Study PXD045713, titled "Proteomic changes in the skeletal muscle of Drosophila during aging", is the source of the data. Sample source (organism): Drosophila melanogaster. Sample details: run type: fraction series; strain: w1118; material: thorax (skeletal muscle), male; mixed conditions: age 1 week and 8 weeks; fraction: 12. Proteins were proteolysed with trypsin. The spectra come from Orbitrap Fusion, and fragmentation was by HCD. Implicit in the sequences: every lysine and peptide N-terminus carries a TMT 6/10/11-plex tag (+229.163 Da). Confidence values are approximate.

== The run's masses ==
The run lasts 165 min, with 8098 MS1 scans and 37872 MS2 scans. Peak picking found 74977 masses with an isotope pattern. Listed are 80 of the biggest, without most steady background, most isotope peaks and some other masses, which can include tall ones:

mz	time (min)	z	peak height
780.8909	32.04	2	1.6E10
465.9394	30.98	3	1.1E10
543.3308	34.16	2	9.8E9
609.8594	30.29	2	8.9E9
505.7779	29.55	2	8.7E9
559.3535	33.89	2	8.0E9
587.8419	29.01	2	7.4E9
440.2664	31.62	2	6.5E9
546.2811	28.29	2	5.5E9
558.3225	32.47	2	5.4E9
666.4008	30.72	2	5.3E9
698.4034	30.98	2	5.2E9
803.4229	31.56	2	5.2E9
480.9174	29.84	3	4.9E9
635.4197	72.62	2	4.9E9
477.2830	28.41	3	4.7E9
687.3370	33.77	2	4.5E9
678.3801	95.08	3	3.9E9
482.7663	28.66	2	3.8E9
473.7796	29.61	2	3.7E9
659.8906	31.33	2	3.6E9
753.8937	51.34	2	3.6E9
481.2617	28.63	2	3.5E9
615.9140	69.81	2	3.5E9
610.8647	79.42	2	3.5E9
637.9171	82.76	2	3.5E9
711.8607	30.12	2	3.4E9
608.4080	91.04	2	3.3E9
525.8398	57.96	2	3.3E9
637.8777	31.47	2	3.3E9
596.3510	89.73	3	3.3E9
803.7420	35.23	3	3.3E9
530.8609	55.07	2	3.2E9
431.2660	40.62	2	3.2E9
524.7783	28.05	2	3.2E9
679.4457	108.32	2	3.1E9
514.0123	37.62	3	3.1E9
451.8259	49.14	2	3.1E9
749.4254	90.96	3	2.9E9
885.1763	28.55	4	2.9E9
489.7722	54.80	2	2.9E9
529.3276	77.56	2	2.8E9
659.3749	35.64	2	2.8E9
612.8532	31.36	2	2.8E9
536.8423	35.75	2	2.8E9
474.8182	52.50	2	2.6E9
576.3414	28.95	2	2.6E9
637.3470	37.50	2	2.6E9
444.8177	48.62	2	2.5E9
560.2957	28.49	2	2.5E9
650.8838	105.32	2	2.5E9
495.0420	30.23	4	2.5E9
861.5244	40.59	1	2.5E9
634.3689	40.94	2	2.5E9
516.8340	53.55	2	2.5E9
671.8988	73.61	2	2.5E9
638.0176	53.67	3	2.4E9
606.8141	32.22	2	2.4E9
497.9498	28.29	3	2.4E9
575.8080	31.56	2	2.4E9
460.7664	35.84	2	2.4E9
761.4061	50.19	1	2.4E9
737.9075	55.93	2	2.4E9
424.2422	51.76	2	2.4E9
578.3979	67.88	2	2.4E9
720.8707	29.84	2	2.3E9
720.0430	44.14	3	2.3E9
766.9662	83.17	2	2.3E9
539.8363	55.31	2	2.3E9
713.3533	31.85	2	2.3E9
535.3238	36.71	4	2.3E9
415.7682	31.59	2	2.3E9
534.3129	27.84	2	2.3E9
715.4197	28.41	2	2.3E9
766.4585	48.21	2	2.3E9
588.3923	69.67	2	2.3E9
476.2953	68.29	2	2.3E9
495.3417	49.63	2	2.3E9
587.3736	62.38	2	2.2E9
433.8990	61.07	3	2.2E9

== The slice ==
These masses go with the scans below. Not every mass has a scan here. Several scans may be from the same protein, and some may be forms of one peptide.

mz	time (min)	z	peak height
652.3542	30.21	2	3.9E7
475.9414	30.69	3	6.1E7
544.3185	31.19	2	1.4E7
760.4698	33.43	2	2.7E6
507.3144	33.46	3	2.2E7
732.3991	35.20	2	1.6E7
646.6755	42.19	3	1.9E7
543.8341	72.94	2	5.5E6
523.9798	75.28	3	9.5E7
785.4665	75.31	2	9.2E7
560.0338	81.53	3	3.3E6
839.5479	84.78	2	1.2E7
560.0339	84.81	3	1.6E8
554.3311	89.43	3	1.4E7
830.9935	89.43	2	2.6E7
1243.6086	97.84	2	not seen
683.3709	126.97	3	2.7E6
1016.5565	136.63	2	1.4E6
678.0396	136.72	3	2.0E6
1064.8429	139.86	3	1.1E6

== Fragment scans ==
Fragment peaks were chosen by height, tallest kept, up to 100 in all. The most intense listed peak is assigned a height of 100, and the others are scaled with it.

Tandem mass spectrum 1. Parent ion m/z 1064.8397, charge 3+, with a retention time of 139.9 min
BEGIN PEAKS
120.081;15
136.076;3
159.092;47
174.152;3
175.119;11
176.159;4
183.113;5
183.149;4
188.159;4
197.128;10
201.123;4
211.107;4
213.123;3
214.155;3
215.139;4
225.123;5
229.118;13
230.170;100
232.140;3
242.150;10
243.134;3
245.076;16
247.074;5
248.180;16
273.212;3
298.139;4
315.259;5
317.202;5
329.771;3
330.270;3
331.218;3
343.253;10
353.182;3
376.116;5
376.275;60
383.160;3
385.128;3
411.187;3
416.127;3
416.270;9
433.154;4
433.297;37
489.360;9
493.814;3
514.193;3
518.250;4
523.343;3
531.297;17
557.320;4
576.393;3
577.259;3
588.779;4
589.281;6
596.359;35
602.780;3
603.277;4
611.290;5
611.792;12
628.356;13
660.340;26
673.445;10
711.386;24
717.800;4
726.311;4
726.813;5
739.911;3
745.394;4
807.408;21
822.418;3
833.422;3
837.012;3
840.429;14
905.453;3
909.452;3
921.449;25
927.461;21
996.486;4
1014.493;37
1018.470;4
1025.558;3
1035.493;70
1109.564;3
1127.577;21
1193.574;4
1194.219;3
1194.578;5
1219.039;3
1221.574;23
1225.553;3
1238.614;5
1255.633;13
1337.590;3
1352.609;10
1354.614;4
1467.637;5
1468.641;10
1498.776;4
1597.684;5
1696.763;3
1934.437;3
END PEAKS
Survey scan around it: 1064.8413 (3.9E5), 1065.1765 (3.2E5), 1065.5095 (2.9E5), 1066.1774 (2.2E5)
Sequences that fit:
1. SVDEFNNWMDEVELQLSSEDYGK (firm)
From: Karst, isoform E (kst, A8JNJ6)
Peak identities: 376.275 y1, 433.297 y2, 596.359 y3, 711.386 y4, 840.429 y5, 927.461 y6, 1014.493 y7, 1127.577 y8, 1255.633 y9, 317.202 b1, 416.270 b2, 531.297 b3, 660.340 b4, 807.408 b5, 921.449 b6, 1035.493 b7, 1221.574 b8, 1352.609 b9, 1467.637 b10, 822.418 y5-H2O, 909.452 y6-H2O, 996.486 y7-H2O, 1109.564 y8-H2O, 1238.614 y9-NH3, 1018.470 b7-NH3, 1193.574 a8, 183.113 internal LS-H2O, 201.123 internal LS, 211.107 internal EV-H2O, 214.155 internal LQ-CO, 215.139 internal EL-CO, 225.123 internal EL-H2O, 229.118 internal EV, 242.150 internal LQ, 243.134 internal EL, 245.076 internal DE, 247.074 internal MD, 376.116 internal MDE, 433.154 internal WMD, 120.081 imm F, 136.076 imm Y, 159.092 imm W, 230.170 cleaved tag, 1194.578 a8 isotope

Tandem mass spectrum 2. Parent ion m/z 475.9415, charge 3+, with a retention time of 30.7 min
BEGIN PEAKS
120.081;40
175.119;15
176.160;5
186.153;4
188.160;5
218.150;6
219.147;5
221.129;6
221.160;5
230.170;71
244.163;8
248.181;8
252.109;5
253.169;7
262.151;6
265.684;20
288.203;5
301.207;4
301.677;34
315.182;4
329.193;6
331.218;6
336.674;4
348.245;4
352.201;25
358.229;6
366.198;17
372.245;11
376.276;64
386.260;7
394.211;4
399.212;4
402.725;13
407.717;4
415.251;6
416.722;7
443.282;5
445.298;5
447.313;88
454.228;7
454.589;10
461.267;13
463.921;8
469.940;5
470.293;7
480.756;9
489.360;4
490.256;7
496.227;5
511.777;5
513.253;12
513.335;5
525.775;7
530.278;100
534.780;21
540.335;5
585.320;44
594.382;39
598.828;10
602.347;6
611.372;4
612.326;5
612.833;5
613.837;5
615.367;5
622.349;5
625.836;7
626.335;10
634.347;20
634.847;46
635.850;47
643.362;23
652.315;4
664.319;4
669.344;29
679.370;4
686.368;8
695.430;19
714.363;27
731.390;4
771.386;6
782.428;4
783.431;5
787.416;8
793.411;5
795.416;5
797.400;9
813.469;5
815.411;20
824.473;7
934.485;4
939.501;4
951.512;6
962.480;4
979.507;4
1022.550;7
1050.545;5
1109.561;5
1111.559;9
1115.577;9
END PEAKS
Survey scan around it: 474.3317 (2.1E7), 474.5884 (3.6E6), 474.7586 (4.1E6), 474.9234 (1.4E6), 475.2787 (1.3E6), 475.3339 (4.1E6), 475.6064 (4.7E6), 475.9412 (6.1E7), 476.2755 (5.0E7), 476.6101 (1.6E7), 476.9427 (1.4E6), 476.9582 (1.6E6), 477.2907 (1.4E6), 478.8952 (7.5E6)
Sequences that fit:
1. TRDETFAK (firm)
From: Karst, isoform E (kst, A8JNJ6)
Peak identities: 376.276 y1, 447.313 y2, 594.382 y3, 695.430 y4, 824.473 y5, 939.501 y6, 331.218 b1, 244.163 b2 2+, 602.347 b3, 301.677 b3 2+, 731.390 b4, 366.198 b4 2+, 416.722 b5 2+, 979.507 b6, 490.256 b6 2+, 1050.545 b7, 525.775 b7 2+, 470.293 b2-NH3, 585.320 b3-NH3, 714.363 b4-NH3, 815.411 b5-NH3, 407.717 b5-H2O 2+, 962.480 b6-NH3, 951.512 a6, 1022.550 a7, 469.940 precursor-H2O 3+, 120.081 imm F, 230.170 cleaved tag

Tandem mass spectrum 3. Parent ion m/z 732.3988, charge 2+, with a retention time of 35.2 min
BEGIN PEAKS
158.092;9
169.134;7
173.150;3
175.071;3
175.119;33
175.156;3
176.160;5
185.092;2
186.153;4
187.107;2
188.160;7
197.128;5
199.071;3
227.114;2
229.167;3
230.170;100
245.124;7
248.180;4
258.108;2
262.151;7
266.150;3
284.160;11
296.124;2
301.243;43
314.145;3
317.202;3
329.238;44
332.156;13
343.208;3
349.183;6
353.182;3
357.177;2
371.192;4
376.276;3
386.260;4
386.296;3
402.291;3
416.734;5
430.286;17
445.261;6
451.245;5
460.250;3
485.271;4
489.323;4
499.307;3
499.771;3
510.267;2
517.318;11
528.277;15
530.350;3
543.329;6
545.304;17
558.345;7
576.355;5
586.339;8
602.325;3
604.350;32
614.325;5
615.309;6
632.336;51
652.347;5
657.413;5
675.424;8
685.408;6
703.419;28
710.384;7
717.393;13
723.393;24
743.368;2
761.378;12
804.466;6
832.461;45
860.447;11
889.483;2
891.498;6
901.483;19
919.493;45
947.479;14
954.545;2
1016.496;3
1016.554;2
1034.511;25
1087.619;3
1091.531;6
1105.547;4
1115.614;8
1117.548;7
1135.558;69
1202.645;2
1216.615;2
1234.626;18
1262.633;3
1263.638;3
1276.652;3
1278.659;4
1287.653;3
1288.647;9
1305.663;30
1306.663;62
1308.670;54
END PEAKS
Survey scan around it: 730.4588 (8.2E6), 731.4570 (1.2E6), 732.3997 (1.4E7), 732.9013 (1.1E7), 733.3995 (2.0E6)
Sequences that fit:
1. VTSSVESPVSSR (firm)
From: Karst, isoform E (kst, A8JNJ6)
Peak identities: 175.119 y1, 262.151 y2, 349.183 y3, 545.304 y5, 632.336 y6, 761.378 y7, 860.447 y8, 947.479 y9, 1034.511 y10, 1135.558 y11, 329.238 b1, 430.286 b2, 517.318 b3, 604.350 b4, 703.419 b5, 832.461 b6, 919.493 b7, 1016.554 b8, 1115.614 b9, 1202.645 b10, 158.092 y1-NH3, 245.124 y2-NH3, 332.156 y3-NH3, 528.277 y5-NH3, 614.325 y6-H2O, 615.309 y6-NH3, 743.368 y7-H2O, 1016.496 y10-H2O, 1117.548 y11-H2O, 499.307 b3-H2O, 586.339 b4-H2O, 685.408 b5-H2O, 901.483 b7-H2O, 301.243 a1, 402.291 a2, 489.323 a3, 576.355 a4, 675.424 a5, 804.466 a6, 891.498 a7, 1087.619 a9, 723.393 precursor-H2O 2+, 169.134 internal PV-CO, 175.071 internal SS, 185.092 internal SP, 187.107 internal SV, 197.128 internal PV, 266.150 internal SPV-H2O, 284.160 internal SPV, 371.192 internal SPVS, 230.170 cleaved tag

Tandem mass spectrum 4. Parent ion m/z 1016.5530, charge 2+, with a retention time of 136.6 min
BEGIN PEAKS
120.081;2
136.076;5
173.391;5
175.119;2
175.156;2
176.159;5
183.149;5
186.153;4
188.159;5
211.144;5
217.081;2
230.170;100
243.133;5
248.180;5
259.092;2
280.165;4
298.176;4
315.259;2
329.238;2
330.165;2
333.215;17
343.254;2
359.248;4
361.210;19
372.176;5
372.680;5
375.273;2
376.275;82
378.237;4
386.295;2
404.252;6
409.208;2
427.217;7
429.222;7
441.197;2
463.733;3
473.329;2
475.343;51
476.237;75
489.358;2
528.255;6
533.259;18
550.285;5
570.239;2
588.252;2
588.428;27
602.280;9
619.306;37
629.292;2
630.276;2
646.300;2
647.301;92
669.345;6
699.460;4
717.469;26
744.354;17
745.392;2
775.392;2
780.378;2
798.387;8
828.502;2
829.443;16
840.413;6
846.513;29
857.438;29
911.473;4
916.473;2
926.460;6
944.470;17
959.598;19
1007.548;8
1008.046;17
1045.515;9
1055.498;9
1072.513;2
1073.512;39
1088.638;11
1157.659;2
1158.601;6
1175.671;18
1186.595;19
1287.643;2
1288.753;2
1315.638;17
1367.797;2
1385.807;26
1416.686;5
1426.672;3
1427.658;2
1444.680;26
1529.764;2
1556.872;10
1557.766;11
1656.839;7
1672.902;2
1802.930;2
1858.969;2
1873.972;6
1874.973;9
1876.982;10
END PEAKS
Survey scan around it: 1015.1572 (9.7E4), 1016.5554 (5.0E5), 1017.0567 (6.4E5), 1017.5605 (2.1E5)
Sequences that fit:
1. MDGNPLSEIEEIVK (firm)
From: Trio (trio, Q7KY09)
Peak identities: 376.275 y1, 475.343 y2, 588.428 y3, 717.469 y4, 846.513 y5, 959.598 y6, 1088.638 y7, 1175.671 y8, 1288.753 y9, 1385.807 y10, 1556.872 y12, 361.210 b1, 476.237 b2, 533.259 b3, 647.301 b4, 744.354 b5, 857.438 b6, 944.470 b7, 1073.512 b8, 1186.595 b9, 1315.638 b10, 1444.680 b11, 1557.766 b12, 1656.839 b13, 359.248 y1-NH3, 699.460 y4-H2O, 828.502 y5-H2O, 1157.659 y8-H2O, 1367.797 y10-H2O, 629.292 b4-H2O, 630.276 b4-NH3, 840.413 b6-NH3, 926.460 b7-H2O, 1055.498 b8-H2O, 1426.672 b11-H2O, 1427.658 b11-NH3, 333.215 a1, 619.306 a4, 829.443 a6, 916.473 a7, 1045.515 a8, 1158.601 a9, 1287.643 a10, 1416.686 a11, 1529.764 a12, 1007.548 precursor-H2O 2+, 1008.046 precursor-NH3 2+, 183.149 internal PL-CO, 211.144 internal PL, 217.081 internal SE, 243.133 internal EI, 259.092 internal EE, 280.165 internal PLS-H2O, 298.176 internal PLS, 330.165 internal LSE, 372.176 internal EIE, 427.217 internal PLSE, 669.345 internal PLSEIE, 230.170 cleaved tag

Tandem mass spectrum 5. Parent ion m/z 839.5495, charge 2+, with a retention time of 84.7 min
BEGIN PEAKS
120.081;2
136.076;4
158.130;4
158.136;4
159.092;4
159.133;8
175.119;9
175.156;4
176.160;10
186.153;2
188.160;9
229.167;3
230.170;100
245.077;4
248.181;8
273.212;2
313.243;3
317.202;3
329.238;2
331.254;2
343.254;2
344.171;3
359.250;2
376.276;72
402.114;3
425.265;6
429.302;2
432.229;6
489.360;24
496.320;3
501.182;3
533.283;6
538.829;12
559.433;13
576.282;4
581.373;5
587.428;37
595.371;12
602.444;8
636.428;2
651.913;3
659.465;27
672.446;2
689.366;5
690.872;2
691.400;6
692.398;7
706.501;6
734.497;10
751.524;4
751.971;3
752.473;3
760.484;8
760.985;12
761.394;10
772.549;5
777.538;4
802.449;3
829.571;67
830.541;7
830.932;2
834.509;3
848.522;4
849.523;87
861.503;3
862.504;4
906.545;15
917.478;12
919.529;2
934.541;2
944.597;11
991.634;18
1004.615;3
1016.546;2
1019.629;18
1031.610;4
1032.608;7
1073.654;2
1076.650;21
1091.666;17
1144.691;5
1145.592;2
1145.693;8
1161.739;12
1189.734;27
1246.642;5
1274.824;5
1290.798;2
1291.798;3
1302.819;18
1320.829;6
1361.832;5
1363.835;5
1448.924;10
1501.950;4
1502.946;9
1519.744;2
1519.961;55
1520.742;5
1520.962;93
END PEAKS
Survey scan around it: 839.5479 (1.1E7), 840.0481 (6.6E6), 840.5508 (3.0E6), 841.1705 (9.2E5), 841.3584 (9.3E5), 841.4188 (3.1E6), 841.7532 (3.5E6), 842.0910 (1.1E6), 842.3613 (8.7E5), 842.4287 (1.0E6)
Sequences that fit:
1. KFDGIGLIK (firm)
From: GH20802p (Dmel\CG2233, Q9W3L4)
Peak identities: 376.276 y1, 489.360 y2, 602.444 y3, 659.465 y4, 772.549 y5, 829.571 y6, 944.597 y7, 1091.666 y8, 587.428 b1, 734.497 b2, 849.523 b3, 906.545 b4, 1019.629 b5, 1076.650 b6, 538.829 b6 2+, 1189.734 b7, 595.371 b7 2+, 1302.819 b8, 651.913 b8 2+, 359.250 y1-NH3, 1073.654 y8-H2O, 559.433 a1, 706.501 a2, 991.634 a5, 1161.739 a7, 1274.824 a8, 830.541 precursor-H2O 2+, 120.081 imm F, 230.170 cleaved tag

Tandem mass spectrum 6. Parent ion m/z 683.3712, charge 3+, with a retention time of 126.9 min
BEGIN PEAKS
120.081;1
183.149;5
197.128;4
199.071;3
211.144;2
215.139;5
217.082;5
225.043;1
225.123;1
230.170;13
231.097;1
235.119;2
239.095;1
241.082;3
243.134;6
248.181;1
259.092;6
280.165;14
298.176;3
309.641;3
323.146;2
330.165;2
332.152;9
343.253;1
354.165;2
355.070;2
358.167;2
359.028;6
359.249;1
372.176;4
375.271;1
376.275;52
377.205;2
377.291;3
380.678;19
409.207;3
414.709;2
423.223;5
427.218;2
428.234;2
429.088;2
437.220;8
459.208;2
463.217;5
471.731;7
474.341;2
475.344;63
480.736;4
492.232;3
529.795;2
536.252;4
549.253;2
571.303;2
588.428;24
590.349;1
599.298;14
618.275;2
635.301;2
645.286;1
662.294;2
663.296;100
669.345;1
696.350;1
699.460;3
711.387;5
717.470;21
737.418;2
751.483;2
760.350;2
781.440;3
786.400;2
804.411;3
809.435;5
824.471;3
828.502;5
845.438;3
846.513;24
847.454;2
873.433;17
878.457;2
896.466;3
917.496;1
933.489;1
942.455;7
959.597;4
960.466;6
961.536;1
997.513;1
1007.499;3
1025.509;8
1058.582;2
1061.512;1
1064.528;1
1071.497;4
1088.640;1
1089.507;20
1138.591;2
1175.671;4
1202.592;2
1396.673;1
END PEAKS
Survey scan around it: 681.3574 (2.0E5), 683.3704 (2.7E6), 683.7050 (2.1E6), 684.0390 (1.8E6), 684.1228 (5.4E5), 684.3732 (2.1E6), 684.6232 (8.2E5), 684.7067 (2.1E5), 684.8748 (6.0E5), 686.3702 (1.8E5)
Against scan 4, the neutral mass is about 16.00 Da heavier. The peaks in common include scan 4's y1, y2, y3, y4, y5, y6, y7 and y8. Moved by the same mass: scan 4's b1 to 377.205, b2 to 492.232, b3 to 549.253, b4 to 663.296, b5 to 760.350.
Sequences that fit:
1. M[+15.9949]DGNPLSEIEEIVK (firm)
From: Trio (trio, Q7KY09)
Peak identities: 376.275 y1, 475.344 y2, 588.428 y3, 717.470 y4, 846.513 y5, 959.597 y6, 1088.640 y7, 1175.671 y8, 377.205 b1, 492.232 b2, 549.253 b3, 663.296 b4, 760.350 b5, 873.433 b6, 960.466 b7, 1089.507 b8, 1202.592 b9, 359.249 y1-NH3, 699.460 y4-H2O, 828.502 y5-H2O, 428.234 b2-CH4SO, 599.298 b4-CH4SO, 645.286 b4-H2O, 696.350 b5-CH4SO, 809.435 b6-CH4SO, 896.466 b7-CH4SO, 942.455 b7-H2O, 1025.509 b8-CH4SO, 1071.497 b8-H2O, 1138.591 b9-CH4SO, 1396.673 b11-CH4SO, 635.301 a4, 845.438 a6, 1061.512 a8, 183.149 internal PL-CO, 199.071 internal SE-H2O, 211.144 internal PL, 215.139 internal EI-CO, 217.082 internal SE, 225.123 internal EI-H2O, 231.097 internal EE-CO, 241.082 internal EE-H2O, 243.134 internal EI, 259.092 internal EE, 280.165 internal PLS-H2O, 298.176 internal PLS, 330.165 internal LSE, 354.165 internal EIE-H2O, 372.176 internal EIE, 427.218 internal PLSE, 459.208 internal SEIE, 669.345 internal PLSEIE, 230.170 cleaved tag

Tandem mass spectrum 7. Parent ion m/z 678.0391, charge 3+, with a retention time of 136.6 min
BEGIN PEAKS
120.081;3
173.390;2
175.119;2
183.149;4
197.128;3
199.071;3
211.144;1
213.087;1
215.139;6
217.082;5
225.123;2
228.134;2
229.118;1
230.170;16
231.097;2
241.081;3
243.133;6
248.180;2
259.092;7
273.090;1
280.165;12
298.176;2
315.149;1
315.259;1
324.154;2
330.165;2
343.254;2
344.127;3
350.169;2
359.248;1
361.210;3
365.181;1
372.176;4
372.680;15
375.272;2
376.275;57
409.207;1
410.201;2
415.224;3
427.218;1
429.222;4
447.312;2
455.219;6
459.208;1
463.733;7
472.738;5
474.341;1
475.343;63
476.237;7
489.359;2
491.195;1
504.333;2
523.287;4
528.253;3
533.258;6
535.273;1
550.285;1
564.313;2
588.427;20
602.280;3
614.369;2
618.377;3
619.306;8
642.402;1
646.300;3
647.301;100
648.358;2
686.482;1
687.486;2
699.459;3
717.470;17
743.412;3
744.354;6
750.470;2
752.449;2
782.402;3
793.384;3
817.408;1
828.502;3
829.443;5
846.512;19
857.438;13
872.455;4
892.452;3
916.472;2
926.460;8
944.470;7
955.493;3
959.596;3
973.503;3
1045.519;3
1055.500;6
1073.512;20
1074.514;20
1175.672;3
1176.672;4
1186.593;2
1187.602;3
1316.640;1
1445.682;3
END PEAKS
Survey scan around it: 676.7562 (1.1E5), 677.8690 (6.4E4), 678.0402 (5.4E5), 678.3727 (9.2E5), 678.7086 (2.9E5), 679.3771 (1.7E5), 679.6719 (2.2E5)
The same neutral mass as scan 4, in a different charge state and at about the same time. Shared peaks include that scan's b9, y1, y2, y3, y4, y5, y6 and y8.
Sequences that fit:
1. MDGNPLSEIEEIVK (firm)
From: Trio (trio, Q7KY09)
Peak identities: 376.275 y1, 475.343 y2, 588.427 y3, 717.470 y4, 846.512 y5, 959.596 y6, 1175.672 y8, 361.210 b1, 476.237 b2, 533.258 b3, 647.301 b4, 744.354 b5, 857.438 b6, 944.470 b7, 1073.512 b8, 1186.593 b9, 359.248 y1-NH3, 699.459 y4-H2O, 828.502 y5-H2O, 926.460 b7-H2O, 1055.500 b8-H2O, 619.306 a4, 829.443 a6, 916.472 a7, 1045.519 a8, 183.149 internal PL-CO, 199.071 internal SE-H2O, 211.144 internal PL, 215.139 internal EI-CO, 217.082 internal SE, 225.123 internal EI-H2O, 231.097 internal EE-CO, 241.081 internal EE-H2O, 243.133 internal EI, 259.092 internal EE, 280.165 internal PLS-H2O, 298.176 internal PLS, 330.165 internal LSE, 372.176 internal EIE, 427.218 internal PLSE, 459.208 internal SEIE, 230.170 cleaved tag, 1074.514 b8 isotope, 1176.672 y8 isotope, 1187.602 b9 isotope

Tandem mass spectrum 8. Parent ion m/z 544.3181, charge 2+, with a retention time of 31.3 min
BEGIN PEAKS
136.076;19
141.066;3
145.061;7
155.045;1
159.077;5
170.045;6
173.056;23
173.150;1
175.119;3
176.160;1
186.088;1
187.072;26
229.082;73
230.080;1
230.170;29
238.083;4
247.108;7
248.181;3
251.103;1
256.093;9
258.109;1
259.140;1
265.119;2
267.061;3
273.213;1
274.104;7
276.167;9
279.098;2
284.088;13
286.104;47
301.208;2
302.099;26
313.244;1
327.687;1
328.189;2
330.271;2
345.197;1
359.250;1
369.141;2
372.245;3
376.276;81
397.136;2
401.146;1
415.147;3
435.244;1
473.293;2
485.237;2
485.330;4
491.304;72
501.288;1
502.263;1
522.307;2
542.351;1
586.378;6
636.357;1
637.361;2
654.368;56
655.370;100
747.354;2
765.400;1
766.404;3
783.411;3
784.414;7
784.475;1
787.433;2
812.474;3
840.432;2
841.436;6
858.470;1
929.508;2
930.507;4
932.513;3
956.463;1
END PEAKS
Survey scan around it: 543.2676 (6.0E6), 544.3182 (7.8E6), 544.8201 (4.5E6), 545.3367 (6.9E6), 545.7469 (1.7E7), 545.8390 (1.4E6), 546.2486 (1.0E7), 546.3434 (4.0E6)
Sequences that fit:
1. AAITPETR (good)
From: Uncharacterized protein CG5902 (CG5902, Q9VCF0)
Peak identities: 175.119 y1, 276.167 y2, 502.263 y4, 787.433 y7, 301.208 b1, 372.245 b2, 485.330 b3, 586.378 b4, 812.474 b6, 259.140 y2-NH3, 485.237 y4-NH3, 273.213 a1, 784.475 a6, 230.170 cleaved tag

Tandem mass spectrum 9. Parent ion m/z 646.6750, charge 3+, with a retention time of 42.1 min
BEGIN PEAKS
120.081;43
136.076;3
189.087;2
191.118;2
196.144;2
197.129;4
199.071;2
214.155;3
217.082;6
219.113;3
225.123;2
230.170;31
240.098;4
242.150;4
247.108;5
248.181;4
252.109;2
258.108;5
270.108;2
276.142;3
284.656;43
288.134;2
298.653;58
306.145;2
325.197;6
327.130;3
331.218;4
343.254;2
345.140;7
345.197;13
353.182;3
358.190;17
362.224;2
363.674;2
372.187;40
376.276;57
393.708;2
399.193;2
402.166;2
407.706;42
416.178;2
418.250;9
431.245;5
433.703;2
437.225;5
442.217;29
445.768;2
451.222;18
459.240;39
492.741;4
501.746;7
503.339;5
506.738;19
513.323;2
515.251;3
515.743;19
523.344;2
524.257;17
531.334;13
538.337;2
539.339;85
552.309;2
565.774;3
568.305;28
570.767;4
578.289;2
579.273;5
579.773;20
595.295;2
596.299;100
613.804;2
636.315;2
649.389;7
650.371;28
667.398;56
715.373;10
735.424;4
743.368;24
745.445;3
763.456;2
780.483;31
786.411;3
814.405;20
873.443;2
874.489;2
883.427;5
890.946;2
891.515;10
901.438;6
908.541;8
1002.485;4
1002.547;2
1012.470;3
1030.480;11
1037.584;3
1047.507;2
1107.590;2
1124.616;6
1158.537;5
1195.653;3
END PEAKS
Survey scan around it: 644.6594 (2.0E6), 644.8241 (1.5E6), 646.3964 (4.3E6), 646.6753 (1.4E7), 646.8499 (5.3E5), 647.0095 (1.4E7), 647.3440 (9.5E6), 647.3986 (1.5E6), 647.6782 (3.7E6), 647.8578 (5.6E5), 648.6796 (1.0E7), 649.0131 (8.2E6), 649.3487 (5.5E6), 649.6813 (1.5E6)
Sequences that fit:
1. DNHFASEQLQYK (firm)
From: Karst, isoform E (kst, A8JNJ6)
Peak identities: 376.276 y1, 539.339 y2, 667.398 y3, 780.483 y4, 908.541 y5, 1037.584 y6, 1124.616 y7, 1195.653 y8, 345.197 b1, 459.240 b2, 596.299 b3, 298.653 b3 2+, 743.368 b4, 372.187 b4 2+, 814.405 b5, 407.706 b5 2+, 901.438 b6, 451.222 b6 2+, 1030.480 b7, 515.743 b7 2+, 1158.537 b8, 579.773 b8 2+, 636.315 b9 2+, 649.389 y3-H2O, 650.371 y3-NH3, 763.456 y4-NH3, 891.515 y5-NH3, 1107.590 y7-NH3, 442.217 b2-NH3, 578.289 b3-H2O, 579.273 b3-NH3, 363.674 b4-NH3 2+, 399.193 b5-NH3 2+, 883.427 b6-H2O, 1012.470 b7-H2O, 506.738 b7-H2O 2+, 570.767 b8-H2O 2+, 431.245 a2, 568.305 a3, 715.373 a4, 786.411 a5, 873.443 a6, 1002.485 a7, 189.087 internal SE-CO, 191.118 internal FA-CO, 199.071 internal SE-H2O, 214.155 internal QL-CO, 217.082 internal SE, 219.113 internal FA, 240.098 internal EQ-H2O, 242.150 internal QL, 252.109 internal NH, 258.108 internal EQ, 288.134 internal FAS-H2O, 306.145 internal FAS, 327.130 internal SEQ-H2O, 345.140 internal SEQ, 416.178 internal ASEQ, 120.081 imm F, 136.076 imm Y, 230.170 cleaved tag

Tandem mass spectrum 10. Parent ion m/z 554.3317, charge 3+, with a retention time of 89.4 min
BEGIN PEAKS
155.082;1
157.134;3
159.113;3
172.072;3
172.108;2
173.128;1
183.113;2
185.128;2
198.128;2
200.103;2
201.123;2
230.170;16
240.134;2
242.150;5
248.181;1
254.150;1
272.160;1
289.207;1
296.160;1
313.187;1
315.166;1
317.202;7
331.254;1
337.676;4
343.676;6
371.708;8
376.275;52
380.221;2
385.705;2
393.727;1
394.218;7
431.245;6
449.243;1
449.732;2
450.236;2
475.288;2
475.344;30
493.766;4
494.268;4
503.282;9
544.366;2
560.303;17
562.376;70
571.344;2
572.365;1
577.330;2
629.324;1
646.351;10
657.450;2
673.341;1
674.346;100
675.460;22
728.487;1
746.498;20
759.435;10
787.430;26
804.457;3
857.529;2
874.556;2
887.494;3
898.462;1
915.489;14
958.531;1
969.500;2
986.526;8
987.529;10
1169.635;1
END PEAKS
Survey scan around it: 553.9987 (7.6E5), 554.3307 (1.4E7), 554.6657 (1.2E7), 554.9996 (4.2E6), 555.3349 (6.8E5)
Sequences that fit:
1. SWGNLQALSVK (firm)
From: Karst, isoform E (kst, A8JNJ6)
Peak identities: 376.275 y1, 475.344 y2, 562.376 y3, 675.460 y4, 746.498 y5, 874.556 y6, 317.202 b1, 503.282 b2, 560.303 b3, 674.346 b4, 787.430 b5, 915.489 b6, 986.526 b7, 544.366 y3-H2O, 657.450 y4-H2O, 728.487 y5-H2O, 857.529 y6-NH3, 571.344 y9-NH3 2+, 898.462 b6-NH3, 969.500 b7-NH3, 289.207 a1, 475.288 a2, 646.351 a4, 759.435 a5, 887.494 a6, 958.531 a7, 157.134 internal AL-CO, 172.072 internal GN, 172.108 internal QA-CO, 173.128 internal LS-CO, 183.113 internal LS-H2O, 185.128 internal AL, 200.103 internal QA, 201.123 internal LS, 242.150 internal LQ, 254.150 internal ALS-H2O, 272.160 internal ALS, 313.187 internal LQA, 230.170 cleaved tag

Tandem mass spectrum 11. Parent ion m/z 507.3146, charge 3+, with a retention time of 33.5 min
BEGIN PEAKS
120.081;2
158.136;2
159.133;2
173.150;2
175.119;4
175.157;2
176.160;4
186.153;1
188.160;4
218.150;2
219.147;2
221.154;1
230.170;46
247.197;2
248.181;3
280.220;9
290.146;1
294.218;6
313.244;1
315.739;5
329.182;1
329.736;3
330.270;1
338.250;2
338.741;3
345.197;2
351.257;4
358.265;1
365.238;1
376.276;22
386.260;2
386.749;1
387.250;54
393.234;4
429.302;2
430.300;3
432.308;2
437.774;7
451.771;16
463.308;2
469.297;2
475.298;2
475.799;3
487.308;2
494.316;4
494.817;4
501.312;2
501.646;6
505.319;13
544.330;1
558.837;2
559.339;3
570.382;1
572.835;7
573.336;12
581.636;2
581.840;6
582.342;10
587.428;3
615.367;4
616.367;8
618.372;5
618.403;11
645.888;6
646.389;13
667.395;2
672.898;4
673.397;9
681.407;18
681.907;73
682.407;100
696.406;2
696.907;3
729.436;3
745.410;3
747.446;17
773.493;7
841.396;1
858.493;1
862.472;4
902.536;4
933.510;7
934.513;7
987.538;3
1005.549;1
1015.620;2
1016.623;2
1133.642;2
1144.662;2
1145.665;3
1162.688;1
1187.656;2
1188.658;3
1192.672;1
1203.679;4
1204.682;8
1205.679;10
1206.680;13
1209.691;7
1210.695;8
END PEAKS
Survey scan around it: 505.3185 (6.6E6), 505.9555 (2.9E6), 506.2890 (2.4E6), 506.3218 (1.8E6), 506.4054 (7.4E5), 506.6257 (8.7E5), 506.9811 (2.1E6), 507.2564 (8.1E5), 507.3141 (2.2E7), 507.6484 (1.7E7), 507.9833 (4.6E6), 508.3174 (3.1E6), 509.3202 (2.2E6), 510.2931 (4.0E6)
Sequences that fit:
1. KADELEK (firm)
From: ATP-binding cassette sub-family F member 1 (Dmel\CG1703, Q9VYW4)
Peak identities: 376.276 y1, 505.319 y2, 618.403 y3, 747.446 y4, 862.472 y5, 933.510 y6, 587.428 b1, 294.218 b1 2+, 329.736 b2 2+, 773.493 b3, 387.250 b3 2+, 902.536 b4, 451.771 b4 2+, 1015.620 b5, 1144.662 b6, 572.835 b6 2+, 358.265 y1-H2O, 487.308 y2-H2O, 729.436 y4-H2O, 501.312 precursor-H2O 3+, 230.170 cleaved tag, 934.513 y6 isotope, 1016.623 b5 isotope, 1145.665 b6 isotope

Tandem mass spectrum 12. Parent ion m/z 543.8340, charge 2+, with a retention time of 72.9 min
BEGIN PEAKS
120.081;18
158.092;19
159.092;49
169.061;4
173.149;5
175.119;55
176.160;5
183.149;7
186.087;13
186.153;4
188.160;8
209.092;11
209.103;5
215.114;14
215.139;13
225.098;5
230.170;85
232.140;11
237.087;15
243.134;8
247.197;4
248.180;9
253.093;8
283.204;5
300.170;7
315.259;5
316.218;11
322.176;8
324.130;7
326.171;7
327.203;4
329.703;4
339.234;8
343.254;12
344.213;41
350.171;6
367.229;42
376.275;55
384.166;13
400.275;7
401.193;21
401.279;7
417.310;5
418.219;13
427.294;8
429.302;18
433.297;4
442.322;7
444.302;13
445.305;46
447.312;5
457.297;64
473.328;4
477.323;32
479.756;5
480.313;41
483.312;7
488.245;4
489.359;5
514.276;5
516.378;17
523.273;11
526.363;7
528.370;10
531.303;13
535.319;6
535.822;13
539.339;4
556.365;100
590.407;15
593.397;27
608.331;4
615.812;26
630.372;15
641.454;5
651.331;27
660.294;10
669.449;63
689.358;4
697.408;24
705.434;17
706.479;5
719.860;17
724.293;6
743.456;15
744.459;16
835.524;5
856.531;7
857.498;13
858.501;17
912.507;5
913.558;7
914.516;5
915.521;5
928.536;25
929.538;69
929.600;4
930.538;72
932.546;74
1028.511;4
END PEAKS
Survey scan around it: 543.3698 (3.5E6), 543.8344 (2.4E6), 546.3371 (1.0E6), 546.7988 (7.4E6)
Sequences that fit:
1. NLVIWGR (firm)
From: Alpha-methylacyl-CoA racemase, isoform A (Amacr, Q9VIK0)
Peak identities: 175.119 y1, 232.140 y2, 418.219 y3, 531.303 y4, 630.372 y5, 743.456 y6, 344.213 b1, 457.297 b2, 556.365 b3, 669.449 b4, 158.092 y1-NH3, 215.114 y2-NH3, 401.193 y3-NH3, 514.276 y4-NH3, 539.339 b3-NH3, 316.218 a1, 429.302 a2, 528.370 a3, 641.454 a4, 535.319 precursor-NH3 2+, 159.092 imm W, 230.170 cleaved tag

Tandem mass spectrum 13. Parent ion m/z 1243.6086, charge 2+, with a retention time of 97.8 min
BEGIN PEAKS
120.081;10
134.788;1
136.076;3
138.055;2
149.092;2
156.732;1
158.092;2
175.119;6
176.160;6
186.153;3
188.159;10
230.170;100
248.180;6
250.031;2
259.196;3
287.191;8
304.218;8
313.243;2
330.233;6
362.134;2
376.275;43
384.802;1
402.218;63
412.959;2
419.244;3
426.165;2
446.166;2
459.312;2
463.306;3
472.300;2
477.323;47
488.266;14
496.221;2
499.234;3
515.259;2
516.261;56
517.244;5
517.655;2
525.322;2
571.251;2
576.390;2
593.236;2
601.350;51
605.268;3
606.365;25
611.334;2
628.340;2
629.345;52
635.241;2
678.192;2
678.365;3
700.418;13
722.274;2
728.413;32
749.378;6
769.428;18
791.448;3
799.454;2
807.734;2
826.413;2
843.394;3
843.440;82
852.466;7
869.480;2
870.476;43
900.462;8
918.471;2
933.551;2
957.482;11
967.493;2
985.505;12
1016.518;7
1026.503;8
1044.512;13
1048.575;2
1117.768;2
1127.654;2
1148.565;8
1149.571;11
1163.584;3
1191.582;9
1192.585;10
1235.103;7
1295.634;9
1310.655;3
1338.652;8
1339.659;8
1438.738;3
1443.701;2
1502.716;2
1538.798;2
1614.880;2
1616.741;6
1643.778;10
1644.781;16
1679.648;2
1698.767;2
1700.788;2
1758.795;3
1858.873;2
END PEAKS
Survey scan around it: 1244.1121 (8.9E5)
Sequences that fit:
1. GDNLVDGGSFFYDTYETK (firm)
From: Alpha-methylacyl-CoA racemase, isoform A (Amacr, Q9VIK0)
Peak identities: 376.275 y1, 477.323 y2, 606.365 y3, 769.428 y4, 870.476 y5, 985.505 y6, 1148.565 y7, 1295.634 y8, 1643.778 y12, 1758.795 y13, 287.191 b1, 402.218 b2, 516.261 b3, 629.345 b4, 728.413 b5, 843.440 b6, 900.462 b7, 957.482 b8, 1044.512 b9, 1191.582 b10, 1338.652 b11, 1616.741 b13, 459.312 y2-H2O, 852.466 y5-H2O, 967.493 y6-H2O, 499.234 b3-NH3, 611.334 b4-H2O, 826.413 b6-NH3, 1026.503 b9-H2O, 259.196 a1, 488.266 a3, 601.350 a4, 700.418 a5, 1016.518 a9, 1163.584 a10, 1310.655 a11, 1235.103 precursor-NH3 2+, 426.165 internal FYD, 120.081 imm F, 136.076 imm Y, 230.170 cleaved tag, 1149.571 y7 isotope, 1192.585 b10 isotope, 1339.659 b11 isotope, 1644.781 y12 isotope

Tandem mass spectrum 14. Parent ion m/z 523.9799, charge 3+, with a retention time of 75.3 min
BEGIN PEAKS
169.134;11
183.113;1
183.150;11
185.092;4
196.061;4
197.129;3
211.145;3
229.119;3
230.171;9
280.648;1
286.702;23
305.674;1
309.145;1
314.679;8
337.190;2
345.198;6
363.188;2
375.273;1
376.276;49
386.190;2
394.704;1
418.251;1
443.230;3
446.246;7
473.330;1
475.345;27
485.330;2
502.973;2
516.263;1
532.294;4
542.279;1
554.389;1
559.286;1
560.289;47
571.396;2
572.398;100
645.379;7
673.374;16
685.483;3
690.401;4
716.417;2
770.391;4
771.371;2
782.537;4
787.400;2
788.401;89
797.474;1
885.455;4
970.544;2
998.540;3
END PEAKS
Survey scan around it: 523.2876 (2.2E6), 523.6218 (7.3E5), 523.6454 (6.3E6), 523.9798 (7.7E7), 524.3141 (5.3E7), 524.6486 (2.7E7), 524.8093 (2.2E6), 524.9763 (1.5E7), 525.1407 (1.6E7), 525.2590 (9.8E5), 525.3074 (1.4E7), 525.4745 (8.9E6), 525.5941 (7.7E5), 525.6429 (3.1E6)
Sequences that fit:
1. DTNLDPLPVK (firm)
From: S-methyl-5'-thioadenosine phosphorylase (Mtap, Q9V813)
Peak identities: 376.276 y1, 475.345 y2, 572.398 y3, 286.702 y3 2+, 685.483 y4, 782.537 y5, 345.198 b1, 446.246 b2, 560.289 b3, 673.374 b4, 788.401 b5, 885.455 b6, 998.540 b7, 554.389 y3-H2O, 542.279 b3-H2O, 770.391 b5-H2O, 771.371 b5-NH3, 418.251 a2, 532.294 a3, 645.379 a4, 970.544 a7, 169.134 internal PV-CO, 183.150 internal PL-CO, 197.129 internal PV, 211.145 internal PL, 229.119 internal LD, 230.171 cleaved tag

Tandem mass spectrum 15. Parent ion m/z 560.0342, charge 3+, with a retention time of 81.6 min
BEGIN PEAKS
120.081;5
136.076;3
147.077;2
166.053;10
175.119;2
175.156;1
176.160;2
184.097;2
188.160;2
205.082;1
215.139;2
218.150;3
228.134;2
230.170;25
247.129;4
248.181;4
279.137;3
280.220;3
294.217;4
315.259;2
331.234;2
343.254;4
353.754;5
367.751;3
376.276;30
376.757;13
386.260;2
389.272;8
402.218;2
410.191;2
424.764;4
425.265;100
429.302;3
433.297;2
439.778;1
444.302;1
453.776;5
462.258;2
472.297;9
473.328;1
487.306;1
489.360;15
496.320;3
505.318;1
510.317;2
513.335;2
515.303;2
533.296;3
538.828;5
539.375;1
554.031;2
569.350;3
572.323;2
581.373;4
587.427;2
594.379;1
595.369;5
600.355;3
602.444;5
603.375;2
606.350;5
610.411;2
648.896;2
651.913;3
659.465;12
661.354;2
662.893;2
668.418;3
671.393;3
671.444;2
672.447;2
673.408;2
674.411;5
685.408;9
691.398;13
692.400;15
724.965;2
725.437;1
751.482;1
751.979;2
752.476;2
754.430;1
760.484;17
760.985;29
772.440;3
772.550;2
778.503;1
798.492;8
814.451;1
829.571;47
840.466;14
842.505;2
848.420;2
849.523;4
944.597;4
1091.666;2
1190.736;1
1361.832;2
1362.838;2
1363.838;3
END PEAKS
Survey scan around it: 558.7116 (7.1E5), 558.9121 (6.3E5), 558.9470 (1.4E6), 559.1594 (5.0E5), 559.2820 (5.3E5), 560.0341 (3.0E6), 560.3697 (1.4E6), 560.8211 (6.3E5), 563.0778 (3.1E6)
Same neutral mass as scan 5, in a different charge state, but 3 min earlier. Recurring here: scan 5's y1, y2, y3, y4, y5, y6, y7 and y8.
Sequences that fit:
1. KFDGIGLIK (firm)
From: GH20802p (Dmel\CG2233, Q9W3L4)
Peak identities: 376.276 y1, 489.360 y2, 602.444 y3, 659.465 y4, 772.550 y5, 829.571 y6, 944.597 y7, 1091.666 y8, 587.427 b1, 294.217 b1 2+, 367.751 b2 2+, 849.523 b3, 425.265 b3 2+, 453.776 b4 2+, 510.317 b5 2+, 538.828 b6 2+, 595.369 b7 2+, 651.913 b8 2+, 554.031 precursor-H2O 3+, 228.134 internal GIG, 120.081 imm F, 230.170 cleaved tag

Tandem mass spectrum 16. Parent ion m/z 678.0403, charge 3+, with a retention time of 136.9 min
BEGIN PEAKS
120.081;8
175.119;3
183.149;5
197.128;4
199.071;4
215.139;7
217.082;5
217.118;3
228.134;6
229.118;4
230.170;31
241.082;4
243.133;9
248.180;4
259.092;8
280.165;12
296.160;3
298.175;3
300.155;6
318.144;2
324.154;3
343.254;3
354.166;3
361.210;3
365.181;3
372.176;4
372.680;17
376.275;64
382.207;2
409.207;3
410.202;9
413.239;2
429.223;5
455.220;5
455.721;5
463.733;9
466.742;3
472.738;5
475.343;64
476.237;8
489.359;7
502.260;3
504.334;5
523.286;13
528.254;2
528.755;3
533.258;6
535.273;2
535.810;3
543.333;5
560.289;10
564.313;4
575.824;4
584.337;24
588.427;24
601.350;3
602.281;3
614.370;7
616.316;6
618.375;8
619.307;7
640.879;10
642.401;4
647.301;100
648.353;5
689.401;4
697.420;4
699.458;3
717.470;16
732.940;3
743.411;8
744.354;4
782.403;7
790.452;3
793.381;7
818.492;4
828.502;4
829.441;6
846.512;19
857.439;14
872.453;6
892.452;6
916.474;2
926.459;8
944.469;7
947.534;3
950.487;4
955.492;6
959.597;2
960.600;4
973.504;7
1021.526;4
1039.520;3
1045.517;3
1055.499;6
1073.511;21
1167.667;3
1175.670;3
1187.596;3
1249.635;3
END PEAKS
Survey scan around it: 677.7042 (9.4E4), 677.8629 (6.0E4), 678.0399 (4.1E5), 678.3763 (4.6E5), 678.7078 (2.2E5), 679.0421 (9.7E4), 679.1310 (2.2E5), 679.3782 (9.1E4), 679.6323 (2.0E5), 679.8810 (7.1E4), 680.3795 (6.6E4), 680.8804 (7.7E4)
The same precursor as scan 7 and at about the same time. Recurring here: scan 7's b8, y1, y2, y3, y4, y5, y6 and y8.
Sequences that fit:
1. MDGNPLSEIEEIVK (firm)
From: Trio (trio, Q7KY09)
Peak identities: 376.275 y1, 475.343 y2, 588.427 y3, 717.470 y4, 846.512 y5, 959.597 y6, 1175.670 y8, 361.210 b1, 476.237 b2, 533.258 b3, 647.301 b4, 744.354 b5, 857.439 b6, 944.469 b7, 1073.511 b8, 699.458 y4-H2O, 828.502 y5-H2O, 926.459 b7-H2O, 1055.499 b8-H2O, 619.307 a4, 829.441 a6, 916.474 a7, 1045.517 a8, 199.071 internal SE-H2O, 215.139 internal EI-CO, 217.082 internal SE, 241.082 internal EE-H2O, 243.133 internal EI, 259.092 internal EE, 280.165 internal PLS-H2O, 298.175 internal PLS, 354.166 internal EIE-H2O, 372.176 internal EIE, 382.207 internal GNPL, 230.170 cleaved tag

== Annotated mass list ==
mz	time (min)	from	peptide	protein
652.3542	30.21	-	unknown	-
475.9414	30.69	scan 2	TRDETFAK	kst
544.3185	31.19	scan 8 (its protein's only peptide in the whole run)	AAITPETR	CG5902 (rests on one peptide)
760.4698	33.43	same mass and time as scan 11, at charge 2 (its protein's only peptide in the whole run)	KADELEK	ATP-binding cassette sub-family F member 1 (Q9VYW4) (rests on one peptide)
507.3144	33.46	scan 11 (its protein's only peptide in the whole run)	KADELEK	ATP-binding cassette sub-family F member 1 (Q9VYW4) (rests on one peptide)
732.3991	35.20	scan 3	VTSSVESPVSSR	kst
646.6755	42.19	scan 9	DNHFASEQLQYK	kst
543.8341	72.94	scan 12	NLVIWGR	Amacr
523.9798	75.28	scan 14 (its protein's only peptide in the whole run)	DTNLDPLPVK	Mtap (rests on one peptide)
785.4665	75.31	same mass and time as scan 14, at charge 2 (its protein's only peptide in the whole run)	DTNLDPLPVK	Mtap (rests on one peptide)
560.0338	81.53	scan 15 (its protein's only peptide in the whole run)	KFDGIGLIK	GH20802p (Q9W3L4) (rests on one peptide)
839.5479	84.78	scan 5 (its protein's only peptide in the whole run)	KFDGIGLIK	GH20802p (Q9W3L4) (rests on one peptide)
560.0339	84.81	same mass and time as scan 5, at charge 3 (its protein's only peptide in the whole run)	KFDGIGLIK	GH20802p (Q9W3L4) (rests on one peptide)
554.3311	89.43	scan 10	SWGNLQALSVK	kst
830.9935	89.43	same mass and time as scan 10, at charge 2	SWGNLQALSVK	kst
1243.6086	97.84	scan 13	GDNLVDGGSFFYDTYETK	Amacr
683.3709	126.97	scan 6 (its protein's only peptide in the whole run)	M[+15.9949]DGNPLSEIEEIVK	trio (rests on one peptide)
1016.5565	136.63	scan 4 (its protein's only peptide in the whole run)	MDGNPLSEIEEIVK	trio (rests on one peptide)
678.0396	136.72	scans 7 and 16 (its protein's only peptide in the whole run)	MDGNPLSEIEEIVK	trio (rests on one peptide)
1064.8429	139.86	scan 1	SVDEFNNWMDEVELQLSSEDYGK	kst

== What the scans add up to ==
- Scans 1, 2, 3, 9 and 10: 5 peptides of Karst, isoform E (kst, A8JNJ6). These scans cover residues 2599-2609, 2942-2964, 3109-3120, 3515-3522 and 3932-3943 of its 4337 residues.
- Scans 12 and 13: 2 peptides of Alpha-methylacyl-CoA racemase, isoform A (Amacr, Q9VIK0). These scans cover residues 199-205 and 208-225 of its 373 residues.